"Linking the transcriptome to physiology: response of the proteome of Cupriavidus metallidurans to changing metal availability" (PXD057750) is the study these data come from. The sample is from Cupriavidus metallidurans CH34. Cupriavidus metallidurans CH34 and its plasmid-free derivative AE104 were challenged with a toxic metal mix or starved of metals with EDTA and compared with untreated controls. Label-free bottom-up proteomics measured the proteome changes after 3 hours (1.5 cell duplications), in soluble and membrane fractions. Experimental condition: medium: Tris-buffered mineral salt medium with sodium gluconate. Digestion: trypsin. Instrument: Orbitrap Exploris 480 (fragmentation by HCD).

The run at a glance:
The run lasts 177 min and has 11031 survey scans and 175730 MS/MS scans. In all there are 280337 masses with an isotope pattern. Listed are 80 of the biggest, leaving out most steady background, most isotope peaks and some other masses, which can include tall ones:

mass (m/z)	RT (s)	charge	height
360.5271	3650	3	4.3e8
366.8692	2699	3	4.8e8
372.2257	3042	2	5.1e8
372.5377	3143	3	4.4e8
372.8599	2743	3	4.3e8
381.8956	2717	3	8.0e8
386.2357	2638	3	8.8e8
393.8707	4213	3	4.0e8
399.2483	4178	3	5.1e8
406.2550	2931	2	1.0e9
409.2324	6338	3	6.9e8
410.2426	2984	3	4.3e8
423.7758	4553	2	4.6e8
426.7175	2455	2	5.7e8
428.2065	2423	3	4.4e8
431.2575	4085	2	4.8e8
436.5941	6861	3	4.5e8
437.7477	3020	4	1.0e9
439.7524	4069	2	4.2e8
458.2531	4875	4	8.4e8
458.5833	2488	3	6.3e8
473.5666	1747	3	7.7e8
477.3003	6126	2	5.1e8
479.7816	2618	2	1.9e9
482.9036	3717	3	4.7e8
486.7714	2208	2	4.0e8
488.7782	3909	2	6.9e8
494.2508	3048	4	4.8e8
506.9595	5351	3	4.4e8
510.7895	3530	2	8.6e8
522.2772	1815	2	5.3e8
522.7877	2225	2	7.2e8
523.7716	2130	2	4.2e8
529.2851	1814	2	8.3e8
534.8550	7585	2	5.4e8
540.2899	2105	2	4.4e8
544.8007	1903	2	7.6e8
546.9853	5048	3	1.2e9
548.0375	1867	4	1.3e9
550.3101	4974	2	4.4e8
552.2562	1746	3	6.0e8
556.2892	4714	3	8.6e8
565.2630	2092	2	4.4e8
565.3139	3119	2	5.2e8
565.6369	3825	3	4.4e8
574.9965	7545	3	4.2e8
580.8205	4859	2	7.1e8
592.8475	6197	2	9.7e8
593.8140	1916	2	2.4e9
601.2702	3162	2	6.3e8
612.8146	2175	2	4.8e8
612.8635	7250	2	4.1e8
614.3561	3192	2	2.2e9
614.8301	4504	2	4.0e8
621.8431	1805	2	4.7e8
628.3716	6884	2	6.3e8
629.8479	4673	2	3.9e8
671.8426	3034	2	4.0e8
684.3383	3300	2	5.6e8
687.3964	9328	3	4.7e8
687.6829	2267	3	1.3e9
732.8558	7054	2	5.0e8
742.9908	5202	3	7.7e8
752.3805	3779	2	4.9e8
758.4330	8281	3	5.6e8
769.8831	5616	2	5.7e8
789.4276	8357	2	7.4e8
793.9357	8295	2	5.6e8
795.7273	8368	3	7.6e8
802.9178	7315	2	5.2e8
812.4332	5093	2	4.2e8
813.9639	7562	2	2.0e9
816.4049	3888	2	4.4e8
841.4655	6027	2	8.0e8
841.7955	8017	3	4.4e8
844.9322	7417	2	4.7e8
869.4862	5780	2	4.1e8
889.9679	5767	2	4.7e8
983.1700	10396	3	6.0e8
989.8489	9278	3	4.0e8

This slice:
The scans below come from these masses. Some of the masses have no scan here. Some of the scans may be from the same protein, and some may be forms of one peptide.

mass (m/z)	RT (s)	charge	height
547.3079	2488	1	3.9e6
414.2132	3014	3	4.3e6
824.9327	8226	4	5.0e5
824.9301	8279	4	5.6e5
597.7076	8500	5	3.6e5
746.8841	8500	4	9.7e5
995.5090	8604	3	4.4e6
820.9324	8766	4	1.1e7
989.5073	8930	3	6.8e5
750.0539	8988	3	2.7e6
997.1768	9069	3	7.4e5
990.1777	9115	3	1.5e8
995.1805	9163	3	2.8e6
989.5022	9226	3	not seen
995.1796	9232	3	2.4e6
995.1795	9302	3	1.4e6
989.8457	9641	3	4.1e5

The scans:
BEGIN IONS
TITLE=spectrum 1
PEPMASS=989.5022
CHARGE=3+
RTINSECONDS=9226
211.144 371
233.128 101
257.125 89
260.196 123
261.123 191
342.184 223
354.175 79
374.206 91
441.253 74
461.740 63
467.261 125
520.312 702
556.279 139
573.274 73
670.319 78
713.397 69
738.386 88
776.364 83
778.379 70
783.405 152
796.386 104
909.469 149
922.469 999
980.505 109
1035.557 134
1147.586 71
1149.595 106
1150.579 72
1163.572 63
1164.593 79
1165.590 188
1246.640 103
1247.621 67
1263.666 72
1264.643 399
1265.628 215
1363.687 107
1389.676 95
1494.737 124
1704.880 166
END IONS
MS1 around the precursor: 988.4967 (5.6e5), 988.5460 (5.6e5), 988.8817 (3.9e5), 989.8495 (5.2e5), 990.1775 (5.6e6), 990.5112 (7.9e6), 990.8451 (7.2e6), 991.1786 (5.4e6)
Putative peptide: unidentified

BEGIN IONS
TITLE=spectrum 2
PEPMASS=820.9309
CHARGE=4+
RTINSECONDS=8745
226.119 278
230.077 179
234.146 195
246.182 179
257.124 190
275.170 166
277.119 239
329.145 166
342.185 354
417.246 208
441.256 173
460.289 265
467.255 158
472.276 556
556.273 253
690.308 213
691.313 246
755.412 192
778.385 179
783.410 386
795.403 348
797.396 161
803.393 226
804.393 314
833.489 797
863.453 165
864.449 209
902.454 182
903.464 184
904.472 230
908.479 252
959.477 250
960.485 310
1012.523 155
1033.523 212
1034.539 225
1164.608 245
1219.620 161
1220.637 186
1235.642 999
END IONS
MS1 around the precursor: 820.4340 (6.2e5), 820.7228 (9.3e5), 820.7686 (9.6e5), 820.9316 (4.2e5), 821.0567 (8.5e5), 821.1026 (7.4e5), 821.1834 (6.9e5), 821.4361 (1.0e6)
Putative peptide: GAGPALNDVLAGQVPIMVDNLPSSMPYIK(+57.02)AGK
Estimated confidence: 0.40
Protein: Extra-cytoplasmic Solute Receptor protein (bug, Q1LR19), if the peptide is right
Peak labels: 1235.64 y11+; 833.49 y7+; 342.19 internal PIM; 795.40 b9+; 226.12 internal AGP; 460.29 y4+; 908.48 b10+; 1164.61 b13+; 904.47 y16++; 1034.54 y9-NH3+; 417.25 y7++; 257.12 internal AGQ; 778.39 b9-NH3+; 441.26 internal VPIM; 275.17 y3+; 329.15 internal NDV; 467.26 b6+

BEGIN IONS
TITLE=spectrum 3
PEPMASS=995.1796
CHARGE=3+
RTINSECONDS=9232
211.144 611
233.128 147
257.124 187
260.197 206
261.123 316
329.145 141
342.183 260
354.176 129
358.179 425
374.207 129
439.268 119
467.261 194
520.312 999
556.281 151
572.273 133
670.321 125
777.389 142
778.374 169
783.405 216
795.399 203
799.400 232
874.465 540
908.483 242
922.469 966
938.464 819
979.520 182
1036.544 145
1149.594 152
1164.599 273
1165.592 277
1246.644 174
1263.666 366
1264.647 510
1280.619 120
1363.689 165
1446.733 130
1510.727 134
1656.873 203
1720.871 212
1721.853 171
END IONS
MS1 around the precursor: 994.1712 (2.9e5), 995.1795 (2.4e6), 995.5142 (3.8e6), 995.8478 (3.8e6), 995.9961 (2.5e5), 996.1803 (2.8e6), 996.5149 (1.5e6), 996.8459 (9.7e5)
Putative peptide: GAGPALNDVLAGQVPIMVDNLPSSM(+15.99)PYIK
Estimated confidence: 0.75
Alternative assignments: GAGPALNDVLAGQVPIM(+15.99)VDNLPSSMPYIK (0.25)
Too few site-determining ions to place the modification firmly.
Protein: Extra-cytoplasmic Solute Receptor protein (bug, Q1LR19)
Peak labels (first sequence): 520.31 y4+; 938.46 y8+; 211.14 internal PI; 874.47 y8-CH4SO+; 1263.67 b14+; 261.12 internal PY; 1165.59 y10+; 1164.60 b13+; 342.18 internal PIM; 908.48 b10+; 1720.87 y15+; 260.20 y2+; 795.40 b9+; 1656.87 y15-CH4SO+; 467.26 b6+; 257.12 internal AGQ; 979.52 b11+; 1246.64 b14-NH3+; 778.37 b9-NH3+; 556.28 internal PIMVD; 233.13 internal PY-CO; 1036.54 b12+; 777.39 b9-H2O+; 329.15 internal NDV; 1510.73 y13+; 1446.73 y13-CH4SO+; 374.21 internal PYI; 354.18 b5+; 670.32 internal PIMVDN; 1280.62 y11+; 439.27 a6+

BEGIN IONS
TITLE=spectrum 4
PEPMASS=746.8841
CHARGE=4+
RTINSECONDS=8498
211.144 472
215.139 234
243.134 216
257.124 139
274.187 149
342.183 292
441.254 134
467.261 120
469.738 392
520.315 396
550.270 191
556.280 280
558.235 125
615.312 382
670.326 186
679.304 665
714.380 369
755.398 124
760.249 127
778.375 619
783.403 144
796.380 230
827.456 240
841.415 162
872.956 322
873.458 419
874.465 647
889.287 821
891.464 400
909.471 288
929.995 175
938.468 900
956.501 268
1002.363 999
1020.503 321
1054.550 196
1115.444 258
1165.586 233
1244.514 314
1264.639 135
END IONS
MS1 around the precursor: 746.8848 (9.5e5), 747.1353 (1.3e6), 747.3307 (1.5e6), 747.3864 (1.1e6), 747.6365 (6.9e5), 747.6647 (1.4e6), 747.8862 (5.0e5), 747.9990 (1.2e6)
Putative peptide: GAGPALN(+0.98)DVLAGQVPIMVDNLPSSM(+15.99)PYIK
Estimated confidence: 0.85
Protein: Extra-cytoplasmic Solute Receptor protein (bug, Q1LR19)
Peak labels: 938.47 y8+; 679.30 b8-H2O+; 874.47 y8-CH4SO+; 778.38 b9-H2O+; 891.46 b10-H2O+; 520.32 y4+; 469.74 y8++; 1020.50 b12-NH3+; 342.18 internal PIM; 909.47 b10+; 556.28 internal PIMVD; 1165.59 b13+; 796.38 b9+; 670.33 internal PIMVDN; 841.42 y7+; 257.12 internal AGQ; 441.25 internal VPIM; 467.26 b6+

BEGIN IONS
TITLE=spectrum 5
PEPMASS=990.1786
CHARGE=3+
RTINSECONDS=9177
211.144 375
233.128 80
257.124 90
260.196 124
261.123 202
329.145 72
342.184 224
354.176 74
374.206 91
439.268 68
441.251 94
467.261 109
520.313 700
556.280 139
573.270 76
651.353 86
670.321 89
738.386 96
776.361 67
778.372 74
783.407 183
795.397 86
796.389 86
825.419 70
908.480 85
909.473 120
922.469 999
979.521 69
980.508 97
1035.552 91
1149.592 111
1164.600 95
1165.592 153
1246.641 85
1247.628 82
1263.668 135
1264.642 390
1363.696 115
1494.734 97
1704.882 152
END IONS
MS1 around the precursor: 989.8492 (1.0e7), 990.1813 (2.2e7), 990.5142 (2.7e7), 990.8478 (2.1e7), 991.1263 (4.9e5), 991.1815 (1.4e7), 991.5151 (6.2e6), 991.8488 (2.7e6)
Putative peptide: GAGPALNDVLAGQVPIMVDNLPSSMPYIK via the M+1 peak
Estimated confidence: 0.60
Alternative assignments: GAGPALN(+0.98)DVLAGQVPIMVDNLPSSMPYIK (0.20); GAGPALNDVLAGQ(+0.98)VPIMVDNLPSSMPYIK (0.05)
Protein: Extra-cytoplasmic Solute Receptor protein (bug, Q1LR19)
Peak labels (first sequence): 922.47 y8+; 520.31 y4+; 211.14 internal PI; 342.18 internal PIM; 261.12 internal PY; 1704.88 y15+; 556.28 internal PIMVD; 1263.67 b14+; 260.20 y2+; 1363.70 y12+; 1149.59 y10+; 467.26 b6+; 1494.73 y13+; 738.39 y6+; 1164.60 b13+; 441.25 internal VPIM; 1035.55 y9+; 374.21 internal PYI; 257.12 internal AGQ; 670.32 internal PIMVDN; 651.35 y5+; 795.40 b9+; 908.48 b10+; 1246.64 b14-NH3+; 233.13 internal PY-CO; 354.18 b5+; 778.37 b9-NH3+; 329.15 internal NDV; 825.42 y7+; 979.52 b11+; 439.27 a6+

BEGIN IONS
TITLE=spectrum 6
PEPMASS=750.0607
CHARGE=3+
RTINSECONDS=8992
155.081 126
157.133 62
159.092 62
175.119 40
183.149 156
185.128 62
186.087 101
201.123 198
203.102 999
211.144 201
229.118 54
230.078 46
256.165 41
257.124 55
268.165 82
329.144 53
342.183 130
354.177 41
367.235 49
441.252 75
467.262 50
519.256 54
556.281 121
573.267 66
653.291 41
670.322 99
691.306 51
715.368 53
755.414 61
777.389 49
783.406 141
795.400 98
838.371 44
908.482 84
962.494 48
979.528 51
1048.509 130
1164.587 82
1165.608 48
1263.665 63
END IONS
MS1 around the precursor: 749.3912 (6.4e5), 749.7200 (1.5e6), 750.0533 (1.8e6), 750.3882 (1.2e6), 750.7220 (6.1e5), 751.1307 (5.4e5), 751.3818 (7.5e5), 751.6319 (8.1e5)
Putative peptide: GAGPALNDVLAGQVPIMVDNLPS
Estimated confidence: 0.90
Protein: Extra-cytoplasmic Solute Receptor protein (bug, Q1LR19)
Peak labels: 203.10 y2+; 211.14 internal PI; 183.15 internal PI-CO; 342.18 internal PIM; 155.08 internal GP; 556.28 internal PIMVD; 186.09 b3+; 670.32 internal PIMVDN; 795.40 b9+; 908.48 b10+; 441.25 internal VPIM; 1263.67 b14+; 157.13 internal AL-CO; 185.13 internal AL; 257.12 internal AGQ; 329.14 internal NDV; 979.53 b11+; 467.26 b6+; 777.39 b9-H2O+; 962.49 b11-NH3+; 230.08 internal ND; 354.18 b5+

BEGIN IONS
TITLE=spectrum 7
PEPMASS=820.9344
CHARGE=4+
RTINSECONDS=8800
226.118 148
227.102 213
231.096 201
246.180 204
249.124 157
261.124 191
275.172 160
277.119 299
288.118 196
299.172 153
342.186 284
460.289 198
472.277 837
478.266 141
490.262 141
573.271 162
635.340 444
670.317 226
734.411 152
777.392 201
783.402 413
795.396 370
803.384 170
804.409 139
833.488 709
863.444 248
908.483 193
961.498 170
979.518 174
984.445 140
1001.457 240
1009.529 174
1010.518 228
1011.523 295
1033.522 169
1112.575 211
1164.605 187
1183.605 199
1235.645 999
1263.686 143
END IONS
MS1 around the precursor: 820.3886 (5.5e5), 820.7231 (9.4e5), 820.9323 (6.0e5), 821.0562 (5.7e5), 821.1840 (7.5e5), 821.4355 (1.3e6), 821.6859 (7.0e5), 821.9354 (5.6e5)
Putative peptide: GAGPALNDVLAGQVPIMVDNLPSSMPYIK(+57.02)AGK
Estimated confidence: 0.40
Protein: Extra-cytoplasmic Solute Receptor protein (bug, Q1LR19), if the peptide is right
Peak labels: 1235.65 y11+; 833.49 y7+; 795.40 b9+; 342.19 internal PIM; 777.39 b9-H2O+; 460.29 y4+; 908.48 b10+; 1164.61 b13+; 979.52 b11+; 1009.53 y18++; 961.50 b11-H2O+; 275.17 y3+; 299.17 internal ALN; 226.12 internal AGP; 1263.69 b14+

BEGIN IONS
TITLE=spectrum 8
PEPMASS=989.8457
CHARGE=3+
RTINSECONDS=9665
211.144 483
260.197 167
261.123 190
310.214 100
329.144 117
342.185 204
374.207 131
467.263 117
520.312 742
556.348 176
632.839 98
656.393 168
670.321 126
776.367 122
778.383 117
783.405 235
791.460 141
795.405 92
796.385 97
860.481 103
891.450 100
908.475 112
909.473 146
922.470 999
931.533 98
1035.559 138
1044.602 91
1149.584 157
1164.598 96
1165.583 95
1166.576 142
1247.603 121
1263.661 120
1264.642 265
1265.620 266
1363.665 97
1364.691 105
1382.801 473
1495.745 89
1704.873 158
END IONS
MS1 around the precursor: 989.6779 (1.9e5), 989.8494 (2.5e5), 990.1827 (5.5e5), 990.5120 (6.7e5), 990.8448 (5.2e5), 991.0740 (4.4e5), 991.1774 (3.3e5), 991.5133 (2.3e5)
Compared with scan 6, the neutral mass is about 719.36 Da heavier. Recurring here: that scan's b6+, b9+, b10+ and b14+. Moved by the same mass: scan 6's y2+ to 922.47 (y8+ here).
Putative peptide: GAGPALNDVLAGQVPIMVDNLPSSMPYIK
Estimated confidence: 0.90
Protein: Extra-cytoplasmic Solute Receptor protein (bug, Q1LR19)
Peak labels: 922.47 y8+; 520.31 y4+; 211.14 internal PI; 1264.64 y11+; 342.19 internal PIM; 261.12 internal PY; 260.20 y2+; 1704.87 y15+; 1149.58 y10+; 1035.56 y9+; 374.21 internal PYI; 670.32 internal PIMVDN; 1247.60 y11-NH3+; 1263.66 b14+; 329.14 internal NDV; 467.26 b6+; 778.38 b9-NH3+; 908.48 b10+; 310.21 internal VPI; 891.45 b10-NH3+; 1164.60 b13+; 795.41 b9+

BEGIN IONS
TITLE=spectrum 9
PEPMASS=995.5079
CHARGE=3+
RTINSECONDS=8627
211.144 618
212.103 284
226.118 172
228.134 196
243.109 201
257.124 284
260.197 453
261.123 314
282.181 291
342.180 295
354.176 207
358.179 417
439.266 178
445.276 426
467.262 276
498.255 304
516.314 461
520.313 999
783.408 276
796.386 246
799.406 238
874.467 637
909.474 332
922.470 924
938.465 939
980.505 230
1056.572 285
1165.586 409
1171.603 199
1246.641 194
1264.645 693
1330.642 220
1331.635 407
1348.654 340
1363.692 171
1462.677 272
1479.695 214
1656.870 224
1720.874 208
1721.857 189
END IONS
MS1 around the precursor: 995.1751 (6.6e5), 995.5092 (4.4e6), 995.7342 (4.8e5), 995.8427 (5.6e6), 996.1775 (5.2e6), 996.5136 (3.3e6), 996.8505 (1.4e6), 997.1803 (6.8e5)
Same neutral mass as scan 4, in a different charge state, but 2 min later. A modification may sit on another residue here, which would move the fragments between the two sites. Shared peaks include that scan's b6+, b9+, b10+, b13+ and y4+.
Putative peptide: GAGPALN(+0.98)DVLAGQVPIM(+15.99)VDNLPSSMPYIK
Estimated confidence: 0.90
Protein: Extra-cytoplasmic Solute Receptor protein (bug, Q1LR19)
Peak labels: 520.31 y4+; 922.47 y8+; 1264.65 b14+; 260.20 y2+; 358.18 internal PIM(+15.99); 1165.59 b13+; 909.47 b10+; 282.18 internal PAL; 257.12 internal AGQ; 467.26 b6+; 796.39 b9+; 980.51 b11+; 1656.87 y15-CH4SO+; 354.18 b5+; 1246.64 b14-H2O+; 439.27 a6+; 226.12 internal AGP; 1363.69 y12+

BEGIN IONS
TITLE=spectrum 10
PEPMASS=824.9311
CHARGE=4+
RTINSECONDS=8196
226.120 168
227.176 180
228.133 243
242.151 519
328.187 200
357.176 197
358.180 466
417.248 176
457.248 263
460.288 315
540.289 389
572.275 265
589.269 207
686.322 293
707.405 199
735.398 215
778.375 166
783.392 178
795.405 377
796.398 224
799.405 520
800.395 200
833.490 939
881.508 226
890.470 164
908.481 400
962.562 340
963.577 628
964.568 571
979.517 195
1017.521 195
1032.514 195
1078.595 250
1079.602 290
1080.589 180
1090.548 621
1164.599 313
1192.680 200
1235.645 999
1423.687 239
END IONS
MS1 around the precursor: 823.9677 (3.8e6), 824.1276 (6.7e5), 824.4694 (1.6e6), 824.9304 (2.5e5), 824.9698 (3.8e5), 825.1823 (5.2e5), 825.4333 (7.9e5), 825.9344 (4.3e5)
Putative peptide: GAGPALNDVLAGQVPIM(+15.99)VDNLPSSMPYIK(+57.02)AGK
Estimated confidence: 0.35
Protein: Extra-cytoplasmic Solute Receptor protein (bug, Q1LR19), if the peptide is right
Peak labels: 1235.65 y11+; 833.49 y7+; 242.15 internal LAG; 358.18 internal PIM(+15.99); 908.48 b10+; 795.41 b9+; 460.29 y4+; 1164.60 b13+; 686.32 internal PIM(+15.99)VDN; 572.28 internal PIM(+15.99)VD; 457.25 internal VPIM(+15.99); 328.19 internal DVL; 979.52 b11+; 1017.52 y18++; 417.25 y7++; 226.12 internal AGP; 778.38 b9-NH3+; 890.47 b10-H2O+

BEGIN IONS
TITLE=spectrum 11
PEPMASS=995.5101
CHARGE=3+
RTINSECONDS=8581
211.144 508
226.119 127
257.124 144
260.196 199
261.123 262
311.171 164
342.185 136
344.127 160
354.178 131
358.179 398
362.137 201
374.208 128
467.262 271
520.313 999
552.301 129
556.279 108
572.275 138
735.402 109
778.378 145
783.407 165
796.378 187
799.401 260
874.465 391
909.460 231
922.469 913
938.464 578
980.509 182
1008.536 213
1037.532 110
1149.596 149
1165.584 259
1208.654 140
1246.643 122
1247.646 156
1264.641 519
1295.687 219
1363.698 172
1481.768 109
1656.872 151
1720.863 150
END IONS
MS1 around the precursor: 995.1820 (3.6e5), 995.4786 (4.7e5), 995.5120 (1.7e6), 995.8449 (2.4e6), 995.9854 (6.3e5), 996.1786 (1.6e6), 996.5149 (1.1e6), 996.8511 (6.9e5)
The same neutral mass as scan 4, in a different charge state. A modification may sit on another residue here, which would move the fragments between the two sites. The peaks in common include scan 4's b6+, b9+, b10+, b13+ and y4+.
Putative peptide: GAGPALN(+0.98)DVLAGQVPIM(+15.99)VDNLPSSMPYIK
Estimated confidence: 0.90
Protein: Extra-cytoplasmic Solute Receptor protein (bug, Q1LR19)
Peak labels: 520.31 y4+; 922.47 y8+; 1264.64 b14+; 211.14 internal PI; 358.18 internal PIM(+15.99); 467.26 b6+; 261.12 internal PY; 1165.58 b13+; 909.46 b10+; 362.14 internal M(+15.99)VD; 260.20 y2+; 796.38 b9+; 980.51 b11+; 1363.70 y12+; 1247.65 b14-NH3+; 1656.87 y15-CH4SO+; 1720.86 b18+; 1149.60 y10+; 778.38 b9-H2O+; 257.12 internal AGQ; 572.28 internal PIM(+15.99)VD; 354.18 b5+; 374.21 internal PYI; 226.12 internal AGP; 1246.64 b14-H2O+; 1037.53 b12+

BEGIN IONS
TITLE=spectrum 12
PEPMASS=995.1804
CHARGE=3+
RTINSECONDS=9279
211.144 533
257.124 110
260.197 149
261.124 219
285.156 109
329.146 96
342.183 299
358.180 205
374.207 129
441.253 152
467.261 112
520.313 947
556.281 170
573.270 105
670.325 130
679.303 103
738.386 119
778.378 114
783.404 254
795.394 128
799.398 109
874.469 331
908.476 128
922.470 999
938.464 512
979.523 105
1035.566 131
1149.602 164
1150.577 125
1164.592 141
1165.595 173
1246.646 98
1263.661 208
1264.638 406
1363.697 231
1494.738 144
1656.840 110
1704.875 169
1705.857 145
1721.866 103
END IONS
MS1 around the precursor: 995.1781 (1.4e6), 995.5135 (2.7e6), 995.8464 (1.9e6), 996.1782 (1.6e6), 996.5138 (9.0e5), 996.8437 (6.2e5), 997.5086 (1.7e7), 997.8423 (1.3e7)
Against scan 9, the neutral mass is about 0.98 Da lighter. Shared peaks include that scan's b6+, y2+, y4+, y8+ and y12+. Shifted by that mass: scan 9's b9+ to 795.39, b10+ to 908.48, b11+ to 979.52, b13+ to 1164.59, b14+ to 1263.66.
Putative peptide: GAGPALNDVLAGQVPIM(+15.99)VDNLPSSMPYIK
Estimated confidence: 0.99
Protein: Extra-cytoplasmic Solute Receptor protein (bug, Q1LR19)
Peak labels: 922.47 y8+; 520.31 y4+; 211.14 internal PI; 1264.64 y11+; 1363.70 y12+; 261.12 internal PY; 1263.66 b14+; 358.18 internal PIM(+15.99); 1165.60 b13+ isotope; 1149.60 y10+; 260.20 y2+; 1164.59 b13+; 1035.57 y9+; 374.21 internal PYI; 795.39 b9+; 908.48 b10+; 738.39 y6+; 778.38 b9-NH3+; 467.26 b6+; 257.12 internal AGQ; 285.16 internal GQV; 979.52 b11+; 679.30 b8-NH3+; 1246.65 b14-NH3+; 329.15 internal NDV

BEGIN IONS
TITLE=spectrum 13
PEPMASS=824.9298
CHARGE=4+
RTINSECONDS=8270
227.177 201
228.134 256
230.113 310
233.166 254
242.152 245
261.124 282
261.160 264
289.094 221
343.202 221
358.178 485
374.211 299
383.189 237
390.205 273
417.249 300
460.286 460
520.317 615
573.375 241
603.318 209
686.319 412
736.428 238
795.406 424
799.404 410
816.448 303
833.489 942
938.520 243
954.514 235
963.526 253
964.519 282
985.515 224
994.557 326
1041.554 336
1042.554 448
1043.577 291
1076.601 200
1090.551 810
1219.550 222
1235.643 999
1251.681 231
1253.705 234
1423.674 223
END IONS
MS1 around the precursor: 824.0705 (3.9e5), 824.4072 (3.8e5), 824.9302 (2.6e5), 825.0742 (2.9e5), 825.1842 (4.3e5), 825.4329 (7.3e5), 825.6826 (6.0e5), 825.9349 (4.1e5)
Putative peptide: GAGPALNDVLAGQVPIM(+15.99)VDNLPSSMPYIK(+57.02)AGK
Estimated confidence: 0.30
Protein: Extra-cytoplasmic Solute Receptor protein (bug, Q1LR19), if the peptide is right
Peak labels: 1235.64 y11+; 833.49 y7+; 358.18 internal PIM(+15.99); 460.29 y4+; 795.41 b9+; 686.32 internal PIM(+15.99)VDN; 816.45 y7-NH3+; 417.25 y7++; 374.21 internal PYI; 964.52 y8+; 242.15 internal LAG; 573.38 y5+; 736.43 y6+; 1251.68 y23++

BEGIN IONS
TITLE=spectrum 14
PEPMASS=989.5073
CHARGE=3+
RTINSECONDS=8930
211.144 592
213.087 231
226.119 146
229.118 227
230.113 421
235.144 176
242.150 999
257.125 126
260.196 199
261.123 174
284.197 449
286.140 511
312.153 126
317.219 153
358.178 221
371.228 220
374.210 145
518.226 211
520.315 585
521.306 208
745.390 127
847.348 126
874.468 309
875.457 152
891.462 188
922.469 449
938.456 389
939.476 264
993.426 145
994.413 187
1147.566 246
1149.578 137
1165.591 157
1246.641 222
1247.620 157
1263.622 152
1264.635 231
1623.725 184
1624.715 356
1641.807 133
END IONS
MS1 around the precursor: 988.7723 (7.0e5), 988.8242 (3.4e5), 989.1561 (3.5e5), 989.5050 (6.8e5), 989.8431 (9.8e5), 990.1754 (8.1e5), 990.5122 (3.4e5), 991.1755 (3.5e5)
Putative peptide: GAGPALN(-17.03)DVLAGQVPIM(+15.99)VDNLPSSMPYIK
Estimated confidence: 0.30
Protein: Extra-cytoplasmic Solute Receptor protein (bug, Q1LR19), if the peptide is right
Peak labels: 242.15 internal LAG; 520.32 y4+; 284.20 internal VLA; 922.47 y8+; 1147.57 b13+; 1264.64 y11+; 1246.64 b14+; 358.18 internal PIM(+15.99); 260.20 y2+; 891.46 b10+; 1247.62 y11-NH3+; 226.12 internal AGP; 374.21 internal PYI; 1149.58 y10+; 257.13 internal AGQ

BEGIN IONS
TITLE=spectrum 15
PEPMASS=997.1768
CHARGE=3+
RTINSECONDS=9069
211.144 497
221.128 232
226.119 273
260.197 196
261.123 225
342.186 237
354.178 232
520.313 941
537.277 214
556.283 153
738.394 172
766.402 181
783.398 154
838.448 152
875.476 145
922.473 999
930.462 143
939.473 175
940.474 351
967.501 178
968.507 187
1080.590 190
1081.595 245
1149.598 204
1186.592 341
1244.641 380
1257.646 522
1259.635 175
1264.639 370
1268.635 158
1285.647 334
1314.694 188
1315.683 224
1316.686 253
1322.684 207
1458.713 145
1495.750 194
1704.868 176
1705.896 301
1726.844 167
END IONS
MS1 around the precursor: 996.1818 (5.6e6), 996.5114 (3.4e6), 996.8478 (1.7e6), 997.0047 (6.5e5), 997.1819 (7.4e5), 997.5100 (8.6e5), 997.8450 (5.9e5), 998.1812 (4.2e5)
Putative peptide: GAGPALNDVLAGQVPIMVDNLPSSMPYIK, carrying a sodium ion in place of a proton (+21.982 Da) at an undetermined site
Estimated confidence: 0.40
Protein: Extra-cytoplasmic Solute Receptor protein (bug, Q1LR19), if the peptide is right
Peak labels: 922.47 y8+; 520.31 y4+; 1264.64 y11+; 1186.59 b13+; 1285.65 b14+; 226.12 internal AGP; 342.19 internal PIM; 354.18 b5+; 1149.60 y10+; 260.20 y2+; 1704.87 y15+; 738.39 y6+; 1268.64 b14-NH3+; 556.28 internal PIMVD; 930.46 b10+

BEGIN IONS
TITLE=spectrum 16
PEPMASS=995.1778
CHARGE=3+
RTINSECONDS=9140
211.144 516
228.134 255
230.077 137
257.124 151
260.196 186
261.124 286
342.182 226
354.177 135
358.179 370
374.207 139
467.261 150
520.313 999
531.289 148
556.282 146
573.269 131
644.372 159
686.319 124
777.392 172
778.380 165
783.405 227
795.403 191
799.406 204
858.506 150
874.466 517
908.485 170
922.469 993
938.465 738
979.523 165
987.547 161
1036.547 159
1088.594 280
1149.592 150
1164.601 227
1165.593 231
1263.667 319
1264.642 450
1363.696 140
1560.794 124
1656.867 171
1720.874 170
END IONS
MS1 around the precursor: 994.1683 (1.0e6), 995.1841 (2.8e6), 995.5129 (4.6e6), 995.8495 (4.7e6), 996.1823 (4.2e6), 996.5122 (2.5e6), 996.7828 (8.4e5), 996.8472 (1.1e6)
The same precursor as scan 12, but 2 min earlier. Recurring here: that scan's b11+, b13+, b14+, y2+, y4+, y8+, y10+ and y12+.
Putative peptide: GAGPALNDVLAGQVPIM(+15.99)VDNLPSSMPYIK
Estimated confidence: 0.99
Protein: Extra-cytoplasmic Solute Receptor protein (bug, Q1LR19)
Peak labels: 520.31 y4+; 922.47 y8+; 211.14 internal PI; 358.18 internal PIM(+15.99); 1263.67 b14+; 261.12 internal PY; 228.13 internal LN; 1164.60 b13+; 795.40 b9+; 260.20 y2+; 777.39 b9-H2O+; 1656.87 y15-CH4SO+; 1720.87 y15+; 908.49 b10+; 778.38 b9-NH3+; 979.52 b11+; 1036.55 b12+; 257.12 internal AGQ; 467.26 b6+; 1149.59 y10+; 1363.70 y12+; 374.21 internal PYI; 230.08 internal ND; 354.18 b5+; 686.32 internal PIM(+15.99)VDN

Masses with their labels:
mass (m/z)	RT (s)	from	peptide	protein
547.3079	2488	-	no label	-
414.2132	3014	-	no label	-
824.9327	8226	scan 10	GAGPALNDVLAGQVPIM(+15.99)VDNLPSSMPYIK(+57.02)AGK (only a guess)	bug, if the peptide is right
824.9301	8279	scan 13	GAGPALNDVLAGQVPIM(+15.99)VDNLPSSMPYIK(+57.02)AGK (only a guess)	bug, if the peptide is right
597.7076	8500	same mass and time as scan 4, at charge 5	GAGPALN(+0.98)DVLAGQVPIMVDNLPSSM(+15.99)PYIK	bug
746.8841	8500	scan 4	GAGPALN(+0.98)DVLAGQVPIMVDNLPSSM(+15.99)PYIK	bug
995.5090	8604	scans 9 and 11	GAGPALN(+0.98)DVLAGQVPIM(+15.99)VDNLPSSMPYIK	bug
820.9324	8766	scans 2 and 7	GAGPALNDVLAGQVPIMVDNLPSSMPYIK(+57.02)AGK (only a guess)	bug, if the peptide is right
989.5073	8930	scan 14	GAGPALN(-17.03)DVLAGQVPIM(+15.99)VDNLPSSMPYIK (only a guess)	bug, if the peptide is right
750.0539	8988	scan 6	GAGPALNDVLAGQVPIMVDNLPS	bug
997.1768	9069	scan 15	GAGPALNDVLAGQVPIMVDNLPSSMPYIK and a sodium ion in place of a proton (+21.982 Da), position not fixed by the fragments (only a guess)	bug, if the peptide is right
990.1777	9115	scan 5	GAGPALNDVLAGQVPIMVDNLPSSMPYIK via the M+1 peak (modification uncertain)	bug
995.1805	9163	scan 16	GAGPALNDVLAGQVPIM(+15.99)VDNLPSSMPYIK	bug
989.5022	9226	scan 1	no label	-
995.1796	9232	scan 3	GAGPALNDVLAGQVPIMVDNLPSSM(+15.99)PYIK (site uncertain)	bug
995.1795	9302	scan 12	GAGPALNDVLAGQVPIM(+15.99)VDNLPSSMPYIK	bug
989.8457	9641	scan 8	GAGPALNDVLAGQVPIMVDNLPSSMPYIK	bug

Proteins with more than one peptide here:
- Scans 3, 4, 5, 6, 8, 9, 11, 12 and 16: 2 peptides of Extra-cytoplasmic Solute Receptor protein (bug, Q1LR19). These scans cover residues 188-216 of its 326 residues. Scans 2, 7, 10, 13, 14 and 15 may belong here too.